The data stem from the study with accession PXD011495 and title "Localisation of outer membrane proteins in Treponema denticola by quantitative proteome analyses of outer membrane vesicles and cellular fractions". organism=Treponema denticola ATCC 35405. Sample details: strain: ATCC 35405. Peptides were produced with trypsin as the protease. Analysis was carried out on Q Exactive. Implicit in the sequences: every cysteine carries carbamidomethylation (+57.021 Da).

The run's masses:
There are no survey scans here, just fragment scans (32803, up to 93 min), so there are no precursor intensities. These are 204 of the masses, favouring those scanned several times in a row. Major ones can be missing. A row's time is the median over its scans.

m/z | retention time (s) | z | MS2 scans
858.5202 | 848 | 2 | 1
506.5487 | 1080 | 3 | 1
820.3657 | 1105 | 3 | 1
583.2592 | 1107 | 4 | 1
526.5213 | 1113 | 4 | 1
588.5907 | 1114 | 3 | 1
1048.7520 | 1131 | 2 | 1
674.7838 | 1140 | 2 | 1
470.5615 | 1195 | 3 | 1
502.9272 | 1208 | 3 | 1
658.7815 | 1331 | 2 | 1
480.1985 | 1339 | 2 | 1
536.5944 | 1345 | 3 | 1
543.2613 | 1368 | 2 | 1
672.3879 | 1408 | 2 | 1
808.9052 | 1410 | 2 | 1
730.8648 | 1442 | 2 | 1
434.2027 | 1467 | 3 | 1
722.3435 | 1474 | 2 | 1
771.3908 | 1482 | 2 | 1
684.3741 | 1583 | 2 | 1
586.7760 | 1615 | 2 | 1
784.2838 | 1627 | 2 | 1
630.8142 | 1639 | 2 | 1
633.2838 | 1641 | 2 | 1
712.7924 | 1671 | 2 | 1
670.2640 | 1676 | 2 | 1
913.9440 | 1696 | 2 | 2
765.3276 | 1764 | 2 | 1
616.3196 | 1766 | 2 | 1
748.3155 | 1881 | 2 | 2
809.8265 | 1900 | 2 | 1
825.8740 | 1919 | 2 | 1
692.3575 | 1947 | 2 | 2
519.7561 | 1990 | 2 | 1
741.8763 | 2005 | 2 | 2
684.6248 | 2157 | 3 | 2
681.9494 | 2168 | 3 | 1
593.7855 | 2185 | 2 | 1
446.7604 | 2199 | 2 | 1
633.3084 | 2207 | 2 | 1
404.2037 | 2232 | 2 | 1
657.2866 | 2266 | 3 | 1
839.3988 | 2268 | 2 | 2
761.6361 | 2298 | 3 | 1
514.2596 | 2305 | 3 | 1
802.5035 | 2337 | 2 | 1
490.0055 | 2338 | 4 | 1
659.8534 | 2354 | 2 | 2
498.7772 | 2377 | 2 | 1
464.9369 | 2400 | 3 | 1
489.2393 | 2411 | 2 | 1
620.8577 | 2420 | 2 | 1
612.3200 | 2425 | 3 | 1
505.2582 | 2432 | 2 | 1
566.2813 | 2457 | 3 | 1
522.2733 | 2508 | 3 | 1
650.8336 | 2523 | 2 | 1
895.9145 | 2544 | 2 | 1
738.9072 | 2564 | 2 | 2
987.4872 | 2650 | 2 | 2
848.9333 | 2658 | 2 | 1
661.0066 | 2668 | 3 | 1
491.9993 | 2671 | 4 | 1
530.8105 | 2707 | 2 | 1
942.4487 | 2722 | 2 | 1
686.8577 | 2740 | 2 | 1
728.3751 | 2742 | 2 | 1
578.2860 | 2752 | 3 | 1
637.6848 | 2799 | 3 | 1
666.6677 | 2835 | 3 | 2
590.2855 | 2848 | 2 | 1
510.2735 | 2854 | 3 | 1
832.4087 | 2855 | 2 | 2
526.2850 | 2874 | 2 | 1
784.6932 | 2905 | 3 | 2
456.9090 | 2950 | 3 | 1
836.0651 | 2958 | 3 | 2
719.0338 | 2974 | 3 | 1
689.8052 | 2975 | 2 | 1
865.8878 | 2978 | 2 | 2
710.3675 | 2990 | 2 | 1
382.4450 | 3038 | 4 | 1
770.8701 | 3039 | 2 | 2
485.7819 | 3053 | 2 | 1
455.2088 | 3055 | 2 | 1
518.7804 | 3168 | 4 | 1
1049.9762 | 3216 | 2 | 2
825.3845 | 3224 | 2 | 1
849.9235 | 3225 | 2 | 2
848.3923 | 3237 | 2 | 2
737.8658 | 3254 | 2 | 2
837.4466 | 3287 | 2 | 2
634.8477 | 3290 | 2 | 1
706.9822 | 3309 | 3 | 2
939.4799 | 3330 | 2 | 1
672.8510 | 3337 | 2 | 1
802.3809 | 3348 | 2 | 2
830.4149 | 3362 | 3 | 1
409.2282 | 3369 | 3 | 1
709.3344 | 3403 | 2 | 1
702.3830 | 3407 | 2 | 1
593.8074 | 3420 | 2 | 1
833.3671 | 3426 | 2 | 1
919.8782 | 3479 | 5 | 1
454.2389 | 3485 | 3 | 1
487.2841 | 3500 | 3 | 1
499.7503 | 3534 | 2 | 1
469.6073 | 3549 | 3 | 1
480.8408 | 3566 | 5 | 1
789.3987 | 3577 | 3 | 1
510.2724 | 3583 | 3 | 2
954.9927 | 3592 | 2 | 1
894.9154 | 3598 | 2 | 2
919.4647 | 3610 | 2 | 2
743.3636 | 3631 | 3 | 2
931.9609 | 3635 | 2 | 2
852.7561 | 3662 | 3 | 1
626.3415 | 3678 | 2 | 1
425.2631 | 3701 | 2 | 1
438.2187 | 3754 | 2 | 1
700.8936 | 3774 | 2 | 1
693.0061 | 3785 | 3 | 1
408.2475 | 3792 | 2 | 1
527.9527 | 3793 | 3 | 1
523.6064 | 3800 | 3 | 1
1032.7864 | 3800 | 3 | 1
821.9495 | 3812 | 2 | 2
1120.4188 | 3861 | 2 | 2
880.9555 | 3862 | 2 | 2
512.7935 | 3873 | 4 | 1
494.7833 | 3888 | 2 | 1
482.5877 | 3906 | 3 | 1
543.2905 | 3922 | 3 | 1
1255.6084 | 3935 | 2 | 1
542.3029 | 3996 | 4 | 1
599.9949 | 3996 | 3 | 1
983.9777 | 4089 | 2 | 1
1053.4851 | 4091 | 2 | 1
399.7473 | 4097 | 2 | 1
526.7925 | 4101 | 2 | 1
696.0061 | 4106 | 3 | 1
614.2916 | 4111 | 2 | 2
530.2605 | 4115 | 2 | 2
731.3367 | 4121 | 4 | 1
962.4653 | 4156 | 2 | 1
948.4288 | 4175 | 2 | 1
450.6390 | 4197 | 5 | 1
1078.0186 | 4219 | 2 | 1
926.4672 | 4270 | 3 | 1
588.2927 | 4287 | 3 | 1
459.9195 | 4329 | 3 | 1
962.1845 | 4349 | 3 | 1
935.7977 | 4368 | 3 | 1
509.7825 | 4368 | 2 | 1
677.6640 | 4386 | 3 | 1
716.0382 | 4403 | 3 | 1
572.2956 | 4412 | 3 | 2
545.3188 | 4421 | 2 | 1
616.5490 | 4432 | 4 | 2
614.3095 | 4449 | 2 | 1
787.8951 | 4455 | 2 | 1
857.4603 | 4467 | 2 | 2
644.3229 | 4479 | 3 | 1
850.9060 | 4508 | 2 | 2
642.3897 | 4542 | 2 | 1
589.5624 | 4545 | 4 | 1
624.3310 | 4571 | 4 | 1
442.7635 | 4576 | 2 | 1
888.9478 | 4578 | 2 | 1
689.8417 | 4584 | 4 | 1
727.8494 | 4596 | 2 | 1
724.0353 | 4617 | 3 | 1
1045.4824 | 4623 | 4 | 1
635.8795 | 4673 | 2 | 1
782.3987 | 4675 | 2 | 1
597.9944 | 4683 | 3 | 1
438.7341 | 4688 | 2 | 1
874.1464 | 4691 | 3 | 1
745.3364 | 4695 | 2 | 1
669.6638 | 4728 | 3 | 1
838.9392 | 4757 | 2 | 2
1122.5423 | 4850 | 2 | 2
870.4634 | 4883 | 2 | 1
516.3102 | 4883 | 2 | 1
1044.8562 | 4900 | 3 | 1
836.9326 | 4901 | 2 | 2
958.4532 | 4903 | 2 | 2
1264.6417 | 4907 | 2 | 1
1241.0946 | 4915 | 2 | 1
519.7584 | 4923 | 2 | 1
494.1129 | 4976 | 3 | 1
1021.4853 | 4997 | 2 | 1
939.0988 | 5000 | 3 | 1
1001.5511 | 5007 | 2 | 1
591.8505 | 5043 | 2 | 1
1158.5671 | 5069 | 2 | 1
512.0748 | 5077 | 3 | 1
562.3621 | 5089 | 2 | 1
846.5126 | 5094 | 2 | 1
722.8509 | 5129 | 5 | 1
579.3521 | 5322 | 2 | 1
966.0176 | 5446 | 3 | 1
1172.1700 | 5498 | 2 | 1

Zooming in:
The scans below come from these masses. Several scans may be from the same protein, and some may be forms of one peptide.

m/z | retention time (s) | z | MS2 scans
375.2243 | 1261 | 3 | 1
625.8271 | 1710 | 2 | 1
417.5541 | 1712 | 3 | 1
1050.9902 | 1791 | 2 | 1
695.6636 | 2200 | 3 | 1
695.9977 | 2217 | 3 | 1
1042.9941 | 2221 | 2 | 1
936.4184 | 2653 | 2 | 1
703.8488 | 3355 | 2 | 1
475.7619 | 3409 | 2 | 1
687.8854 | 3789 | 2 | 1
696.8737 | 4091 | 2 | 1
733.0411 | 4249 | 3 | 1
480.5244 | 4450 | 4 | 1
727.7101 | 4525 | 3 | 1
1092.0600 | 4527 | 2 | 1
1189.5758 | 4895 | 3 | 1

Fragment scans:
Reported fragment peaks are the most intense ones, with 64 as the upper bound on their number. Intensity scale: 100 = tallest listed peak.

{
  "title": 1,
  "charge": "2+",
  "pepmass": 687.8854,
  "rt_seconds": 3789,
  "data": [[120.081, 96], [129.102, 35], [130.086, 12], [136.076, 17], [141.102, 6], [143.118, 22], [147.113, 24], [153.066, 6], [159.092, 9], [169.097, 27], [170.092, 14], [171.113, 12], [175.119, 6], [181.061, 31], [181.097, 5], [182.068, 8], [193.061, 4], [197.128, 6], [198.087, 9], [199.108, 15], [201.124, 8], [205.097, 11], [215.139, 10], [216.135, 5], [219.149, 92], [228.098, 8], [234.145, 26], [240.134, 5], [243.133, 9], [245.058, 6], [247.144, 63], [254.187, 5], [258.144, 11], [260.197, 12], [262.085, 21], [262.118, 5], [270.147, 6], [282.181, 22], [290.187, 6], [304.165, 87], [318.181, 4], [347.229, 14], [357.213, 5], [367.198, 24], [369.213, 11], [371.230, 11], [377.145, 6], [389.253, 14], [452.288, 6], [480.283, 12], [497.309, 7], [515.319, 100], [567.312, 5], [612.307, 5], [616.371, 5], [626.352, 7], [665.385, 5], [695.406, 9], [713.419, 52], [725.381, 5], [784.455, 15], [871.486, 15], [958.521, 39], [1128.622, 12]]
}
Peak labels:
147.113 y1
234.145 y2
347.229 y3
515.319 y5
616.371 y6
713.419 y7
357.213 y7++
784.455 y8
871.486 y9
958.521 y10
1128.622 y12
247.144 b2
304.165 b3
129.102 y1-H2O
130.086 y1-NH3
216.135 y2-H2O
497.309 y5-H2O
695.406 y7-H2O
219.149 a2
141.102 int. AP-CO
143.118 int. GI-CO
169.097 int. AP
171.113 int. GI
181.097 int. PT-H2O
199.108 int. PT
201.124 int. IS
205.097 int. FG
240.134 int. GIS-H2O
258.144 int. GIS
270.147 int. APT
282.181 int. PAI
318.181 int. FGI
367.198 int. APTP
369.213 int. PAIS
480.283 int. PTPAI
567.312 int. PTPAIS
120.081 imm(F)
Proposed peptides:
1) VFGISSAPTPAISK - almost certain, 99%
Protein: Carbon starvation protein CstA, putative (TDE_0012, Q73RS3)

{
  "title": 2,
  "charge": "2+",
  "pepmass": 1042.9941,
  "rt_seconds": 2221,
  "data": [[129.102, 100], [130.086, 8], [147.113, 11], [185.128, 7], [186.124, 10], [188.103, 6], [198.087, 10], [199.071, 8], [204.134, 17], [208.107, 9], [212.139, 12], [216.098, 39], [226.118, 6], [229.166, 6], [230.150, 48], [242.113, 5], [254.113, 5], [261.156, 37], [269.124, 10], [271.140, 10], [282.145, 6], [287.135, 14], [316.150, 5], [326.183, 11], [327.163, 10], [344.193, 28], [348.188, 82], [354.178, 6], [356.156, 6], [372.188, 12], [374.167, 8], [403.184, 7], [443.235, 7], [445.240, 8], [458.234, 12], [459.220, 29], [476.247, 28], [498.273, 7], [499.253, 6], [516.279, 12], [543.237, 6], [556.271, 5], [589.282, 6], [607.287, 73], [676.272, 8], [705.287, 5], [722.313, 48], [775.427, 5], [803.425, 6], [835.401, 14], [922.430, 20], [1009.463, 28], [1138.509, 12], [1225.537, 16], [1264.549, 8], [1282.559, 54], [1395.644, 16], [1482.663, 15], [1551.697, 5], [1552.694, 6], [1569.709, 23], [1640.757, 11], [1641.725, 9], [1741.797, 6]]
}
Peak labels:
147.113 y1
204.134 y2
261.156 y3
348.188 y4
476.247 y5
607.287 y6
722.313 y7
835.401 y8
922.430 y9
1009.463 y10
1138.509 y11
1225.537 y12
1282.559 y13
1395.644 y14
1482.663 y15
1569.709 y16
1640.757 y17
1741.797 y18
230.150 b2
344.193 b3
445.240 b4
516.279 b5
803.425 b8
129.102 y1-H2O
130.086 y1-NH3
186.124 y2-H2O
458.234 y5-H2O
459.220 y5-NH3
589.282 y6-H2O
705.287 y7-NH3
1264.549 y13-H2O
1551.697 y16-H2O
212.139 b2-H2O
326.183 b3-H2O
327.163 b3-NH3
499.253 b5-NH3
775.427 a8
188.103 int. NT-CO
198.087 int. NT-H2O
216.098 int. NT
269.124 int. NTA-H2O
287.135 int. NTA
316.150 int. SLD
374.167 int. NTAS
403.184 int. SSLD
1552.694 y16-H2O iso1
Proposed peptides:
1) TKNTASSLGSESSLDMQSGGK - almost certain, 99%
Protein: Uncharacterized protein TP-0789 domain-containing protein (TDE_0468, Q73QH5)

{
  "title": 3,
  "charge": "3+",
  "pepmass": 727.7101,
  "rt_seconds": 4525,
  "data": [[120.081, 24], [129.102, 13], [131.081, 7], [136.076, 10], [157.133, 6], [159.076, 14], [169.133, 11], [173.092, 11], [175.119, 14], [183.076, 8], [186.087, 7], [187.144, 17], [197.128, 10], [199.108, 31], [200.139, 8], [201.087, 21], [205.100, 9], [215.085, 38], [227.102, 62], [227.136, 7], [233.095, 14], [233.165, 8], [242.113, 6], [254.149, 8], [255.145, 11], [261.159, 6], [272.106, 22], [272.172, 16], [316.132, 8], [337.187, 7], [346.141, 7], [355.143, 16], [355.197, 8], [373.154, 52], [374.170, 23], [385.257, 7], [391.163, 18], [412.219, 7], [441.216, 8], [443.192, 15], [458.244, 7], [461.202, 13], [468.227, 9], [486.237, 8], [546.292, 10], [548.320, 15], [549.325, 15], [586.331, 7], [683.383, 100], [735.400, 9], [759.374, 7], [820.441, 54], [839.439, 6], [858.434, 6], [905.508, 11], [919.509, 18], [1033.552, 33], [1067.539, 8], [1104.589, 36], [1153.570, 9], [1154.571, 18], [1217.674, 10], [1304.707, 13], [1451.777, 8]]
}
Peak labels:
175.119 y1
272.172 y2
385.257 y3
586.331 y5
683.383 y6
820.441 y7
919.509 y8
1033.552 y9
1104.589 y10
1217.674 y11
1304.707 y12
1451.777 y13
839.439 y15++
159.076 b2
391.163 b4
255.145 y2-NH3
272.106 b3-H2O
373.154 b4-H2O
486.237 b5-H2O
131.081 a2
186.087 int. AN
199.108 int. PE-CO
205.100 int. TM-CO
215.085 int. TM-H2O
227.102 int. PE
233.095 int. TM
374.170 int. PEF
412.219 int. PSNL
461.202 int. PEFS
120.081 imm(F)
Proposed peptides:
1) GTMTIPEFSLANVHPSNLPR - almost certain, 99%
Protein: Carbon starvation protein CstA, putative (TDE_0012, Q73RS3)

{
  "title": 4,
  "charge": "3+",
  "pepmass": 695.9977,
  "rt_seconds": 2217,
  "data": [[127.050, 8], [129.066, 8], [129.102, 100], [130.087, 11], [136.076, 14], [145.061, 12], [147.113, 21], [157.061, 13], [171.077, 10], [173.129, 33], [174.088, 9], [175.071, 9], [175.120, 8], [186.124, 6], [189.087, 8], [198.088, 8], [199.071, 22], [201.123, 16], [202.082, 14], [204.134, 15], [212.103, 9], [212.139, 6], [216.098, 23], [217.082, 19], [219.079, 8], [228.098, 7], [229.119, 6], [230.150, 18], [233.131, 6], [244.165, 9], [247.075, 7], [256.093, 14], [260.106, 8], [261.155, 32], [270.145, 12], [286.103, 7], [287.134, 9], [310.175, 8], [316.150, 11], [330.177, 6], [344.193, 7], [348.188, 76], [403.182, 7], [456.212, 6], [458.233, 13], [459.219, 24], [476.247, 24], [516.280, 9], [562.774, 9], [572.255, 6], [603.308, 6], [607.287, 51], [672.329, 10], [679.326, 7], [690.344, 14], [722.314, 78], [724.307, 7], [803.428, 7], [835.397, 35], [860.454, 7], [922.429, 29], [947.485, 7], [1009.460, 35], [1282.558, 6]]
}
Peak labels:
147.113 y1
204.134 y2
261.155 y3
348.188 y4
476.247 y5
607.287 y6
722.314 y7
835.397 y8
922.429 y9
1009.460 y10
1282.558 y13
230.150 b2
344.193 b3
516.280 b5
603.308 b6
690.344 b7
803.428 b8
860.454 b9
947.485 b10
129.102 y1-H2O
130.087 y1-NH3
186.124 y2-H2O
330.177 y4-H2O
458.233 y5-H2O
459.219 y5-NH3
212.139 b2-H2O
672.329 b7-H2O
127.050 int. GS-H2O
145.061 int. GS
157.061 int. SS-H2O
173.129 int. SL-CO
175.071 int. SS
189.087 int. SE-CO
198.088 int. NT-H2O
199.071 int. SE-H2O
201.123 int. SL
202.082 int. SGG
216.098 int. NT
217.082 int. SE
219.079 int. DM-CO
229.119 int. LD
247.075 int. DM
260.106 int. MQ
287.134 int. NTA
316.150 int. SLD
403.182 int. SSLD
Proposed peptides:
1) TKNTASSLGSESSLDMQSGGK selected as M+1 - almost certain, 99%
Protein: Uncharacterized protein TP-0789 domain-containing protein (TDE_0468, Q73QH5)

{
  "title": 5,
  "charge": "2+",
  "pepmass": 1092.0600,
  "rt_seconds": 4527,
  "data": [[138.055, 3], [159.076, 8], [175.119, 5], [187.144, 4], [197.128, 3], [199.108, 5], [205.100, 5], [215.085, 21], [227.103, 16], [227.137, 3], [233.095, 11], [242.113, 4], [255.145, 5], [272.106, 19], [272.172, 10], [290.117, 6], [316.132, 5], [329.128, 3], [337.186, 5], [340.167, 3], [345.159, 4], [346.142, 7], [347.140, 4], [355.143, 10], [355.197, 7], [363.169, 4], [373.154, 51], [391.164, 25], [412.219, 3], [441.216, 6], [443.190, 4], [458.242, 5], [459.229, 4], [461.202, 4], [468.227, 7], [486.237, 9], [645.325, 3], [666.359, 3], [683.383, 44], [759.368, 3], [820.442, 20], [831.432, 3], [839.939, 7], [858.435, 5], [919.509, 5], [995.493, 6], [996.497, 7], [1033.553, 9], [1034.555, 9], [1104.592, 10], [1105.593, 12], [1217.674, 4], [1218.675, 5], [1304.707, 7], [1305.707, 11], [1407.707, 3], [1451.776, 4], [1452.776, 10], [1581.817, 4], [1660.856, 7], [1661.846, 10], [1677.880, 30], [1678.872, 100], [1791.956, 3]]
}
Peak labels:
175.119 y1
272.172 y2
683.383 y6
820.442 y7
919.509 y8
1033.553 y9
1104.592 y10
1217.674 y11
1304.707 y12
1451.776 y13
1677.880 y15
159.076 b2
290.117 b3
391.164 b4
255.145 y2-NH3
666.359 y6-NH3
1660.856 y15-NH3
272.106 b3-H2O
373.154 b4-H2O
486.237 b5-H2O
995.493 b19-NH3++
363.169 a4
199.108 int. PE-CO
205.100 int. TM-CO
215.085 int. TM-H2O
227.103 int. PE
233.095 int. TM
412.219 int. PSNL
461.202 int. PEFS
645.325 int. PEFSLA
1034.555 y9 iso1
1105.593 y10 iso1
1218.675 y11 iso1
1305.707 y12 iso1
1452.776 y13 iso1
1661.846 y15-NH3 iso1
1678.872 y15 iso1
Proposed peptides:
1) GTMTIPEFSLANVHPSNLPR selected as M+2 - highly likely, 95%
Protein: Carbon starvation protein CstA, putative (TDE_0012, Q73RS3)

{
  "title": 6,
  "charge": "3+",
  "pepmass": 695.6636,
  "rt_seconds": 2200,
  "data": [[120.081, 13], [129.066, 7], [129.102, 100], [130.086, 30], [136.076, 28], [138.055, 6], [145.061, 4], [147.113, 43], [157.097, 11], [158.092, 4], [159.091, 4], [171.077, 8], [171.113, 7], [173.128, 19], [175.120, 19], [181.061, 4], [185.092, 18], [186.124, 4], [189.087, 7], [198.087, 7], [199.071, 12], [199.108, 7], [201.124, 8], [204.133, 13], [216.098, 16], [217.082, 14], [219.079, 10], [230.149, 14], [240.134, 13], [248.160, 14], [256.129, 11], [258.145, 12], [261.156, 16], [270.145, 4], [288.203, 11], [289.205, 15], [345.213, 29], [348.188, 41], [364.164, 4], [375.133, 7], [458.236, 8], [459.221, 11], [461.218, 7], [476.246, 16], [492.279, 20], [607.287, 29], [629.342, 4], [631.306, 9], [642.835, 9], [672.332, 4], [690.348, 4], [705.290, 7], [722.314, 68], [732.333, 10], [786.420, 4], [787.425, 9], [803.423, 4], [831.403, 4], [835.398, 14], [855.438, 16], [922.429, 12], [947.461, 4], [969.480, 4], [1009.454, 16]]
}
The same neutral mass as scan 2, at another charge and at about the same time. Recurring here: that scan's y3, y4, y5, y6, y7, y8, y9 and y10.
Peak labels:
147.113 y1
204.133 y2
261.156 y3
348.188 y4
476.246 y5
607.287 y6
722.314 y7
835.398 y8
922.429 y9
1009.454 y10
230.149 b2
690.348 b7
803.423 b8
129.102 y1-H2O
130.086 y1-NH3
186.124 y2-H2O
458.236 y5-H2O
459.221 y5-NH3
705.290 y7-NH3
672.332 b7-H2O
240.134 int. SLG-H2O
258.145 int. SLG
375.133 int. DMQ
Proposed peptides:
1) TKNTASSLGSESSLDMQSGGK - almost certain, 99%
Protein: Uncharacterized protein TP-0789 domain-containing protein (TDE_0468, Q73QH5)

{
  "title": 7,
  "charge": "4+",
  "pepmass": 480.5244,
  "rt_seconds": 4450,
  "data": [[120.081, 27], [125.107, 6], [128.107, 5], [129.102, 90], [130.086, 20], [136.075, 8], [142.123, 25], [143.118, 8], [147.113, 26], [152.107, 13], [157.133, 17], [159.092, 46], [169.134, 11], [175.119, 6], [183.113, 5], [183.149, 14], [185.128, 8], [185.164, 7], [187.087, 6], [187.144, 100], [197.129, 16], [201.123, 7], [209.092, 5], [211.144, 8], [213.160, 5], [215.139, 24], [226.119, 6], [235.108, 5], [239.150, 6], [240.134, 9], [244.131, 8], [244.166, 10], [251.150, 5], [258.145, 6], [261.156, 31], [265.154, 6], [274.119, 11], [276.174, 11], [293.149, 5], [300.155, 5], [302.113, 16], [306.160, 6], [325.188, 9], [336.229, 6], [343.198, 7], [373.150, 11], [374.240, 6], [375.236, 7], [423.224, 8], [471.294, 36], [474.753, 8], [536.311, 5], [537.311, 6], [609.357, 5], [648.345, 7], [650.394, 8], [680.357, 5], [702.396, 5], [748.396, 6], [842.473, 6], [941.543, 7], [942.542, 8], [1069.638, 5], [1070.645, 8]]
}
Peak labels:
147.113 y1
261.156 y2
374.240 y3
471.294 y4
842.473 y7
941.543 y8
1069.638 y9
215.139 b2
129.102 y1-H2O
130.086 y1-NH3
244.131 y2-NH3
197.129 b2-H2O
187.144 a2
157.133 int. LA-CO
183.149 int. PI-CO
185.128 int. LA
211.144 int. PI
274.119 int. DW-CO
300.155 int. LAD
302.113 int. DW
325.188 int. PIN
343.198 int. KVD
373.150 int. ADW
375.236 int. FKV
120.081 imm(F)
159.092 imm(W)
942.542 y8 iso1
1070.645 y9 iso1
Proposed peptides:
1) LTLADWFKVDQKPINK selected as M+3 - almost certain, 99%
Protein: Carbon starvation protein CstA, putative (TDE_0012, Q73RS3)

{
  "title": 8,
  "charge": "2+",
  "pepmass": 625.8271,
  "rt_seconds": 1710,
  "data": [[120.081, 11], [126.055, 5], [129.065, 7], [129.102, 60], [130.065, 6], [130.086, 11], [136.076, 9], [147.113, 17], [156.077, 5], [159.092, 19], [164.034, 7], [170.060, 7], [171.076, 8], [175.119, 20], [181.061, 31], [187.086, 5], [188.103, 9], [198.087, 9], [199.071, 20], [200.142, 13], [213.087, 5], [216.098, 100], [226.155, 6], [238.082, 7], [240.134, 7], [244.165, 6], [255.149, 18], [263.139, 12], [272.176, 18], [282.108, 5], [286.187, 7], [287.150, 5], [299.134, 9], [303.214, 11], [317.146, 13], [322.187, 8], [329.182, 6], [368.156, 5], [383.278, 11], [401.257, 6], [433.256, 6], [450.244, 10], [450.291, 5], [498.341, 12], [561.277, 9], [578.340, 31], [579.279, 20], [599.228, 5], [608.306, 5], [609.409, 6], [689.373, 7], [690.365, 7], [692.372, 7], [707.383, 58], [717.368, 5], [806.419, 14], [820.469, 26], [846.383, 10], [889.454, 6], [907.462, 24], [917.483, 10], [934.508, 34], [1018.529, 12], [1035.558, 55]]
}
Peak labels:
147.113 y1
303.214 y2
578.340 y4
707.383 y5
820.469 y6
934.508 y7
1035.558 y8
216.098 b2
317.146 b3
129.102 y1-H2O
130.086 y1-NH3
286.187 y2-NH3
433.256 y3-NH3
689.373 y5-H2O
917.483 y7-NH3
1018.529 y8-NH3
198.087 b2-H2O
199.071 b2-NH3
299.134 b3-H2O
188.103 a2
329.182 int. TNI
561.277 int. EQFR
120.081 imm(F)
Proposed peptides:
1) SQTNIEQFRK - almost certain, 99%
Protein: Lipoprotein (TDE_1191, Q73NG2)

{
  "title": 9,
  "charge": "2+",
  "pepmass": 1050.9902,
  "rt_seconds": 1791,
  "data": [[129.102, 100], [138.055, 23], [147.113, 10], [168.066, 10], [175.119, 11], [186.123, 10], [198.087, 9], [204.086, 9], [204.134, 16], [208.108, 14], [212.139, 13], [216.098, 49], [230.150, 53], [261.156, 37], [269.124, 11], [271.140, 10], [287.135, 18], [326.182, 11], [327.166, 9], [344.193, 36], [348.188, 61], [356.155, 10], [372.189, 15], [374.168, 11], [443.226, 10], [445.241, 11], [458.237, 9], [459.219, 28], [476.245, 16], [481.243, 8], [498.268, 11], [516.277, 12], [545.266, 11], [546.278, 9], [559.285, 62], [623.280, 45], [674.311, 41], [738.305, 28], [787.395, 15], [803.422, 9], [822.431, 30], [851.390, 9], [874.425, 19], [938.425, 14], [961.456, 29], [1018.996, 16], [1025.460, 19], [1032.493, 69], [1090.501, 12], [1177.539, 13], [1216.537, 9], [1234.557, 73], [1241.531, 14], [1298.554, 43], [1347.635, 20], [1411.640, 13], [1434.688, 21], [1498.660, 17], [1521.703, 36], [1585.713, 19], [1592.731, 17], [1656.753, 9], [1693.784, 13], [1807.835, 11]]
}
Compared with scan 2, the neutral mass is about 15.99 Da heavier. Shared peaks include scan 2's b4, b5, b8, y1, y2, y3, y4 and y5. Moved by the same mass: scan 2's y6 to 623.280, y7 to 738.305, y8 to 851.390, y9 to 938.425, y10 to 1025.460.
Peak labels:
147.113 y1
204.134 y2
261.156 y3
348.188 y4
476.245 y5
623.280 y6
738.305 y7
851.390 y8
938.425 y9
1025.460 y10
1241.531 y12
1298.554 y13
1411.640 y14
1498.660 y15
1585.713 y16
230.150 b2
344.193 b3
445.241 b4
516.277 b5
803.422 b8
129.102 y1-H2O
186.123 y2-H2O
458.237 y5-H2O
459.219 y5-NH3
559.285 y6-CH4SO
674.311 y7-CH4SO
787.395 y8-CH4SO
874.425 y9-CH4SO
961.456 y10-CH4SO
1090.501 y11-CH4SO
1177.539 y12-CH4SO
1234.557 y13-CH4SO
1347.635 y14-CH4SO
1521.703 y16-CH4SO
1592.731 y17-CH4SO
1693.784 y18-CH4SO
1807.835 y19-CH4SO
212.139 b2-H2O
326.182 b3-H2O
327.166 b3-NH3
498.268 b5-H2O
1018.996 prec-CH4SO++
198.087 int. NT-H2O
216.098 int. NT
269.124 int. NTA-H2O
287.135 int. NTA
374.168 int. NTAS
Proposed peptides:
1) TKNTASSLGSESSLDM[Oxidation]QSGGK - almost certain, 99%
Protein: Uncharacterized protein TP-0789 domain-containing protein (TDE_0468, Q73QH5)

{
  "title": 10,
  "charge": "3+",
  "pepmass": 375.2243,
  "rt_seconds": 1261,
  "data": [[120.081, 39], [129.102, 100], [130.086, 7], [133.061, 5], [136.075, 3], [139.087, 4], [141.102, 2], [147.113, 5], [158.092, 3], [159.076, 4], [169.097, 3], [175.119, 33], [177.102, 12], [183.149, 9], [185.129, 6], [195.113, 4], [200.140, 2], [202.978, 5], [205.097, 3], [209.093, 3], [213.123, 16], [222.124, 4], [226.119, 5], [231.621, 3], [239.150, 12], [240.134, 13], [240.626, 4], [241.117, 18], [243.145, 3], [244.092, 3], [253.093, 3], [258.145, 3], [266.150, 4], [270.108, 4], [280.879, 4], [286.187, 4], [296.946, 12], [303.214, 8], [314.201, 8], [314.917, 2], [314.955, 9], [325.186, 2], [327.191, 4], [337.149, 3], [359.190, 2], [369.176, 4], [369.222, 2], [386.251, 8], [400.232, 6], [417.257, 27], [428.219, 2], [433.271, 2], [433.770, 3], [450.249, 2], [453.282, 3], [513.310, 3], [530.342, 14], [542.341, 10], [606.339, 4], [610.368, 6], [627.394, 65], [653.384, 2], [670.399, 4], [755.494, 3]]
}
Peak labels:
175.119 y1
303.214 y2
417.257 y3
530.342 y4
627.394 y5
314.201 y5++
755.494 y6
241.117 b2
369.176 b3
158.092 y1-NH3
286.187 y2-NH3
400.232 y3-NH3
513.310 y4-NH3
610.368 y5-NH3
240.134 b4-H2O++
240.626 b4-NH3++
213.123 a2
369.222 prec-H2O+++
243.145 int. NK
244.092 int. DQ
325.186 int. PIN
453.282 int. KPIN
Proposed peptides:
1) [Delta:H(2)C(2)]-VDQKPINKR - highly likely, 90%
Protein: Carbon starvation protein CstA, putative (TDE_0012, Q73RS3)

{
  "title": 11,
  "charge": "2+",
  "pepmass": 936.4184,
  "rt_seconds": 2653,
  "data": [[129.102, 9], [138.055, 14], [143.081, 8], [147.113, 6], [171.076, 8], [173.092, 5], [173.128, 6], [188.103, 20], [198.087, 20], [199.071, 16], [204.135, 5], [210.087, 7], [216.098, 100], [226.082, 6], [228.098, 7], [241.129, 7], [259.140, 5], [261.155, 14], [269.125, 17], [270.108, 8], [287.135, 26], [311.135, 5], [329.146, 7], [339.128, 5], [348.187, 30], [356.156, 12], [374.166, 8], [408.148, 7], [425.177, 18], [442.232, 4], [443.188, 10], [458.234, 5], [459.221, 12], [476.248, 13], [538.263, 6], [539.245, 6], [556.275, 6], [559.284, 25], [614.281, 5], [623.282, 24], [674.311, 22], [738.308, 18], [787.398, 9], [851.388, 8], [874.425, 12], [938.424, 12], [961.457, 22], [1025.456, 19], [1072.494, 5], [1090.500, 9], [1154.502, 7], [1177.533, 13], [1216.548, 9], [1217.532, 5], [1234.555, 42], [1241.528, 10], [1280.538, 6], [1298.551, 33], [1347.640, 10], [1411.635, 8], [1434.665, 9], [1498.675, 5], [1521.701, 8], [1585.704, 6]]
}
Against scan 9, the neutral mass is about 229.14 Da lighter. Shared peaks include scan 9's y8, y9, y10, y12, y13, y14, y15 and y16. Shifted by that mass: scan 9's b4 to 216.098 (b2 here), b5 to 287.135 (b3 here).
Peak labels:
147.113 y1
204.135 y2
261.155 y3
348.187 y4
476.248 y5
623.282 y6
738.308 y7
851.388 y8
938.424 y9
1025.456 y10
1154.502 y11
1241.528 y12
1298.551 y13
1411.635 y14
1498.675 y15
1585.704 y16
216.098 b2
287.135 b3
374.166 b4
129.102 y1-H2O
458.234 y5-H2O
459.221 y5-NH3
559.284 y6-CH4SO
674.311 y7-CH4SO
787.398 y8-CH4SO
874.425 y9-CH4SO
961.457 y10-CH4SO
1090.500 y11-CH4SO
1177.533 y12-CH4SO
1234.555 y13-CH4SO
1280.538 y13-H2O
1347.640 y14-CH4SO
1434.665 y15-CH4SO
1521.701 y16-CH4SO
198.087 b2-H2O
199.071 b2-NH3
269.125 b3-H2O
270.108 b3-NH3
356.156 b4-H2O
443.188 b5-H2O
556.275 b6-H2O
614.281 b7-NH3
188.103 a2
259.140 a3
173.092 int. TA
Proposed peptides:
1) NTASSLGSESSLDM[Oxidation]QSGGK - almost certain, 99%
Protein: Uncharacterized protein TP-0789 domain-containing protein (TDE_0468, Q73QH5)

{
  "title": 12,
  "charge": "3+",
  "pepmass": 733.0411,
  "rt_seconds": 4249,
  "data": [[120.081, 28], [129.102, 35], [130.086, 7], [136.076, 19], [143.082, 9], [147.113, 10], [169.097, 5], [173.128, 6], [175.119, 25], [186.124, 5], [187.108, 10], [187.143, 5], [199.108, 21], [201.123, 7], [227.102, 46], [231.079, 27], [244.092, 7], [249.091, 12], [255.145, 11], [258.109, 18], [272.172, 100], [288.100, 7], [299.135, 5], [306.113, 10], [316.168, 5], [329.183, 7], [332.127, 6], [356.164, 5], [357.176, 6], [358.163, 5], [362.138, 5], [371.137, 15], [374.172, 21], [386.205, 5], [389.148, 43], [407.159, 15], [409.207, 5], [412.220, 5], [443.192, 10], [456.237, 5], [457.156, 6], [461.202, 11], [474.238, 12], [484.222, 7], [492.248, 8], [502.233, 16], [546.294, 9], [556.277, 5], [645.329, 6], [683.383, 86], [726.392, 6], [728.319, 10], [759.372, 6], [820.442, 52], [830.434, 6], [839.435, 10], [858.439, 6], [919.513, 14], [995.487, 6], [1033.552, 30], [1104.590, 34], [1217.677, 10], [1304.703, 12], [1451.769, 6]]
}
Against scan 3, this peptide measures about 15.99 Da heavier. Recurring here: scan 3's y7, y8, y9, y10, y11, y12, y13 and y15++. Moved by the same mass: scan 3's b4 to 407.159.
Peak labels:
175.119 y1
272.172 y2
683.383 y6
820.442 y7
919.513 y8
1033.552 y9
1104.590 y10
1217.677 y11
1304.703 y12
1451.769 y13
726.392 y13++
839.435 y15++
306.113 b3
407.159 b4
255.145 y2-NH3
830.434 y15-H2O++
288.100 b3-H2O
389.148 b4-H2O
502.233 b5-H2O
173.128 int. SL-CO
199.108 int. PE-CO
201.123 int. SL
227.102 int. PE
231.079 int. TM[Oxidation]-H2O
249.091 int. TM[Oxidation]
299.135 int. PSN
374.172 int. PEF
386.205 int. SLAN
412.220 int. PSNL
461.202 int. PEFS
120.081 imm(F)
Proposed peptides:
1) GTM[Oxidation]TIPEFSLANVHPSNLPR - almost certain, 99%
Protein: Carbon starvation protein CstA, putative (TDE_0012, Q73RS3)

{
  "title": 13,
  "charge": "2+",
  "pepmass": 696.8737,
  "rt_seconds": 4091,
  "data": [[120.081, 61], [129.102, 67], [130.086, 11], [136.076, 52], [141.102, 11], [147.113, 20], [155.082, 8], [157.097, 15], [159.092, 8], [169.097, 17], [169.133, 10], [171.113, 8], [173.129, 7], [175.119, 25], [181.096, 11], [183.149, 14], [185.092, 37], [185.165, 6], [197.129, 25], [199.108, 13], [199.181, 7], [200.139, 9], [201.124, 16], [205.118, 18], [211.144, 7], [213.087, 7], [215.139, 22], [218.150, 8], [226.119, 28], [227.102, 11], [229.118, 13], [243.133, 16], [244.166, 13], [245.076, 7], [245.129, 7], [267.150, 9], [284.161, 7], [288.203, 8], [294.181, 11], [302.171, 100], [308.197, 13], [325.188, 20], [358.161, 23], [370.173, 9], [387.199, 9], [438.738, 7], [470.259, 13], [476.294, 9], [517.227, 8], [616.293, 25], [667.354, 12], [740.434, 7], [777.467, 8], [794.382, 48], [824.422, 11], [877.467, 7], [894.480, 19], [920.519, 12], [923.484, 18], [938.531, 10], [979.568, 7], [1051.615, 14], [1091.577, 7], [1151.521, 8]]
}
Peak labels:
205.118 y2
302.171 y3
470.259 y5
517.227 b5
616.293 b6
923.484 b9
1091.577 b11
284.161 y3-H2O
226.119 b2-H2O
227.102 b2-NH3
294.181 int. VPP
308.197 int. PPI
Proposed peptides:
1) KN[Deamidated]GTDVPPIPAPSV - more likely than not, 70%
Protein: Carbon starvation protein CstA, putative (TDE_0012, Q73RS3), if the peptide is right

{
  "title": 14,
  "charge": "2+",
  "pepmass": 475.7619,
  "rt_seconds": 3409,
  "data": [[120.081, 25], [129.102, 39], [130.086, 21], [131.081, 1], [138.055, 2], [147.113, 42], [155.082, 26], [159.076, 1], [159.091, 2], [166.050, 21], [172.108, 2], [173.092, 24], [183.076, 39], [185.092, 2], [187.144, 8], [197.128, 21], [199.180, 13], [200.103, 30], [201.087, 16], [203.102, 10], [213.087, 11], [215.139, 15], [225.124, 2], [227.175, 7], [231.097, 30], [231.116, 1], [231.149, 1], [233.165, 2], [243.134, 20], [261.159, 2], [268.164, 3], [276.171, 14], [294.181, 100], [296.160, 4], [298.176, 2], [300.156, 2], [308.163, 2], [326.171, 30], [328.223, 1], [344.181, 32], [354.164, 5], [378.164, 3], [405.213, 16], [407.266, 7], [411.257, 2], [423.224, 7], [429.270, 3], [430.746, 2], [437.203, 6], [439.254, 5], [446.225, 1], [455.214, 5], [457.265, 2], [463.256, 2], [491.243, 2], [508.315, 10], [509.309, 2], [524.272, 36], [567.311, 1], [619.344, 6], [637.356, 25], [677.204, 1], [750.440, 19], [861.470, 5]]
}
Peak labels:
147.113 y1
294.181 y2
423.224 y3
524.272 y4
637.356 y5
750.440 y6
201.087 b2
129.102 y1-H2O
130.086 y1-NH3
276.171 y2-H2O
405.213 y3-H2O
619.344 y5-H2O
183.076 b2-H2O
296.160 b3-H2O
173.092 a2
187.144 int. IT-CO
197.128 int. IT-H2O
199.180 int. LI-CO
203.102 int. TE-CO
213.087 int. TE-H2O
215.139 int. IT
227.175 int. LI
231.097 int. TE
326.171 int. ITE-H2O
328.223 int. LIT
344.181 int. ITE
378.164 int. TEF
457.265 int. LITE
120.081 imm(F)
Proposed peptides:
1) EALITEFK - almost certain, 99%
Protein: Lipoprotein (TDE_1191, Q73NG2)

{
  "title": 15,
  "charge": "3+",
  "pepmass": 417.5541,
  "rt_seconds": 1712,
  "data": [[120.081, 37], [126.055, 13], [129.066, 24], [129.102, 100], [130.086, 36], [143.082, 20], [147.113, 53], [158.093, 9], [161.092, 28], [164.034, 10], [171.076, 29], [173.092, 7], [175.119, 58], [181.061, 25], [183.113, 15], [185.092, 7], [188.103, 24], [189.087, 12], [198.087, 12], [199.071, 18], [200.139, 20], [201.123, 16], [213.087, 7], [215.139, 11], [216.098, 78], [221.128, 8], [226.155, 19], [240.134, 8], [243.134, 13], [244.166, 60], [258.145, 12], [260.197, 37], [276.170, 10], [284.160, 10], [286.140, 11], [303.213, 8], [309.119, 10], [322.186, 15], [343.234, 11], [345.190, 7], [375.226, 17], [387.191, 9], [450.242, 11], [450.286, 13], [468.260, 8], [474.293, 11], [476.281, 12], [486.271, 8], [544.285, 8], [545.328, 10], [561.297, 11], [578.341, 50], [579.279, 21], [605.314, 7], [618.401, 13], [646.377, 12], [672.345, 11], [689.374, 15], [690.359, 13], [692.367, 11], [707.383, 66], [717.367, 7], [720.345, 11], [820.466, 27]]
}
The same neutral mass as scan 8, at another charge and at about the same time. The peaks in common include that scan's b2, y1, y2, y4, y5 and y6.
Peak labels:
147.113 y1
303.213 y2
450.286 y3
578.341 y4
707.383 y5
820.466 y6
216.098 b2
129.102 y1-H2O
130.086 y1-NH3
689.374 y5-H2O
690.359 y5-NH3
345.190 y5-H2O++
198.087 b2-H2O
199.071 b2-NH3
188.103 a2
120.081 imm(F)
Proposed peptides:
1) SQTNIEQFRK - almost certain, 99%
Protein: Lipoprotein (TDE_1191, Q73NG2)

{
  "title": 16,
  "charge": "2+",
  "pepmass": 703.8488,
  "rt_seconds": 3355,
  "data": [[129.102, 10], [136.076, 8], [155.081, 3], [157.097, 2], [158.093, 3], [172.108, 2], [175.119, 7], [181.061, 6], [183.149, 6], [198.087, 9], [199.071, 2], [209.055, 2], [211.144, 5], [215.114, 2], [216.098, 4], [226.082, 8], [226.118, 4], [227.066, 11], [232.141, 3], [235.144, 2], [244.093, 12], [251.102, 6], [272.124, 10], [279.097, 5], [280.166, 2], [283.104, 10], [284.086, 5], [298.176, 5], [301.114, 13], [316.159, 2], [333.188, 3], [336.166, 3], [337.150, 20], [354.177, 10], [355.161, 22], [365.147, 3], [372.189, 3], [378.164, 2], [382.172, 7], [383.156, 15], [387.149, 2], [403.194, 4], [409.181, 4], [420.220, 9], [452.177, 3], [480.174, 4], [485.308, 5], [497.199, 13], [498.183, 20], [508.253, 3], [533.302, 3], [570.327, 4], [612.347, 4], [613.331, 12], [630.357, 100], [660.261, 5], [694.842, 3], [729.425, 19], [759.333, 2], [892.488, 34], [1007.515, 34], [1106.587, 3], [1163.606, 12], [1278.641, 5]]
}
Peak labels:
175.119 y1
232.141 y2
333.188 y3
420.220 y4
533.302 y5
630.357 y6
729.425 y7
892.488 y8
1007.515 y9
1106.587 y10
1163.606 y11
1278.641 y12
244.093 b2
301.114 b3
158.093 y1-NH3
215.114 y2-NH3
316.159 y3-NH3
403.194 y4-NH3
612.347 y6-H2O
613.331 y6-NH3
226.082 b2-H2O
227.066 b2-NH3
283.104 b3-H2O
284.086 b3-NH3
382.172 b4-H2O
383.156 b4-NH3
497.199 b5-H2O
498.183 b5-NH3
660.261 b6-H2O
759.333 b7-H2O
216.098 a2
694.842 prec-H2O++
129.102 int. GV-CO
157.097 int. GV
183.149 int. PL-CO
211.144 int. PL
251.102 int. DY-CO
272.124 int. DGV
279.097 int. DY
280.166 int. PLS-H2O
298.176 int. PLS
378.164 int. VDY
387.149 int. DGVD
136.076 imm(Y)
Proposed peptides:
1) QDGVDYVPLSTGR - almost certain, 99%
Protein: Carbon starvation protein CstA, putative (TDE_0012, Q73RS3)

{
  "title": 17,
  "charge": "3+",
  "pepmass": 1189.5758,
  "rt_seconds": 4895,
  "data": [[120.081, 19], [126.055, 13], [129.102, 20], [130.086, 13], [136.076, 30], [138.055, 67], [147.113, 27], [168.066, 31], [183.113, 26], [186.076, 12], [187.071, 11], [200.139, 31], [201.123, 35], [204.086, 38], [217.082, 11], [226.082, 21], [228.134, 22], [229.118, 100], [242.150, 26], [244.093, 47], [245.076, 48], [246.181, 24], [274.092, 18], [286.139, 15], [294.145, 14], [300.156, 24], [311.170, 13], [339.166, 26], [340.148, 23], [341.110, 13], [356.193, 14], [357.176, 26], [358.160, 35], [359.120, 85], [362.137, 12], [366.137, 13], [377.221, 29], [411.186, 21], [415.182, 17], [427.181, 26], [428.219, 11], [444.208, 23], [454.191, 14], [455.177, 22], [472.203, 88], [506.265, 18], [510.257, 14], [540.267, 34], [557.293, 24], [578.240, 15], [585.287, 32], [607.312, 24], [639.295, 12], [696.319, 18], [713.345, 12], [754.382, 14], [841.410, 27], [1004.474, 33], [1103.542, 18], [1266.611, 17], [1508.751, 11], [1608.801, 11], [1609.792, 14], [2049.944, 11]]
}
Peak labels:
147.113 y1
246.181 y2
377.221 y3
506.265 y4
607.312 y5
754.382 y6
841.410 y7
1004.474 y8
1103.542 y9
1266.611 y10
1608.801 y13
229.118 b2
358.160 b3
472.203 b4
585.287 b5
713.345 b6
129.102 y1-H2O
130.086 y1-NH3
340.148 b3-H2O
454.191 b4-H2O
455.177 b4-NH3
696.319 b6-NH3
201.123 a2
444.208 a4
557.293 a5
187.071 int. DA
200.139 int. NI-CO
217.082 int. ES
226.082 int. EN-H2O
228.134 int. NI
242.150 int. IQ
244.093 int. EN
245.076 int. DE
286.139 int. DAV
300.156 int. LDA
339.166 int. ENI-H2O
341.110 int. DEN-H2O
356.193 int. NIQ
357.176 int. ENI
359.120 int. DEN
362.137 int. TEM
415.182 int. DAVE
120.081 imm(F)
136.076 imm(Y)
1609.792 y13 iso1
Proposed peptides:
1) IDENIQLDAVEYIESSHTLQYVYSFTEMVK selected as M+2 - more likely than not, 65%
2) IDENIQLDAVEYIESSHTLQ[Deamidated]YVYSFTEMVK selected as M+1 - less likely, 35%
Protein: Lipoprotein (TDE_1191, Q73NG2)

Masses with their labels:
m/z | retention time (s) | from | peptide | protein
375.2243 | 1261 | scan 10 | [Delta:H(2)C(2)]-VDQKPINKR | Carbon starvation protein CstA, putative (Q73RS3)
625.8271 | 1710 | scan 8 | SQTNIEQFRK | Lipoprotein (Q73NG2)
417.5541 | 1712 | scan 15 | SQTNIEQFRK | Lipoprotein (Q73NG2)
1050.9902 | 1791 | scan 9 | TKNTASSLGSESSLDM[Oxidation]QSGGK | Uncharacterized protein TP-0789 domain-containing protein (Q73QH5)
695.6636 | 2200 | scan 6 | TKNTASSLGSESSLDMQSGGK | Uncharacterized protein TP-0789 domain-containing protein (Q73QH5)
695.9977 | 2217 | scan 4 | TKNTASSLGSESSLDMQSGGK selected as M+1 | Uncharacterized protein TP-0789 domain-containing protein (Q73QH5)
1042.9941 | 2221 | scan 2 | TKNTASSLGSESSLDMQSGGK | Uncharacterized protein TP-0789 domain-containing protein (Q73QH5)
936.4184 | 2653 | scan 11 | NTASSLGSESSLDM[Oxidation]QSGGK | Uncharacterized protein TP-0789 domain-containing protein (Q73QH5)
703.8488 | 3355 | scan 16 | QDGVDYVPLSTGR | Carbon starvation protein CstA, putative (Q73RS3)
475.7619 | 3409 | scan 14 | EALITEFK | Lipoprotein (Q73NG2)
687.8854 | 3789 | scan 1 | VFGISSAPTPAISK | Carbon starvation protein CstA, putative (Q73RS3)
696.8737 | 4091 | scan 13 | KN[Deamidated]GTDVPPIPAPSV (uncertain) | Carbon starvation protein CstA, putative (Q73RS3), if the peptide is right
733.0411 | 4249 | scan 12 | GTM[Oxidation]TIPEFSLANVHPSNLPR | Carbon starvation protein CstA, putative (Q73RS3)
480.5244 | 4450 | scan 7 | LTLADWFKVDQKPINK selected as M+3 | Carbon starvation protein CstA, putative (Q73RS3)
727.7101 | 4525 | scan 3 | GTMTIPEFSLANVHPSNLPR | Carbon starvation protein CstA, putative (Q73RS3)
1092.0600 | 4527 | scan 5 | GTMTIPEFSLANVHPSNLPR selected as M+2 | Carbon starvation protein CstA, putative (Q73RS3)
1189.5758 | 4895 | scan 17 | IDENIQLDAVEYIESSHTLQYVYSFTEMVK selected as M+2 (uncertain) | Lipoprotein (Q73NG2)

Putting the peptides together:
- Scans 1, 3, 5, 7, 10, 12 and 16: 5 peptides of Carbon starvation protein CstA, putative (TDE_0012, Q73RS3). These scans cover residues 25-51, 211-230 and 347-363 of its 484 residues. Scan 13 may belong here too.
- Scans 2, 4, 6, 9 and 11: 2 peptides of Uncharacterized protein TP-0789 domain-containing protein (TDE_0468, Q73QH5). These scans cover residues 32-52 of its 257 residues.
- Scans 8, 14, 15 and 17: 3 peptides of Lipoprotein (TDE_1191, Q73NG2). These scans cover residues 51-80 and 97-114 of its 141 residues.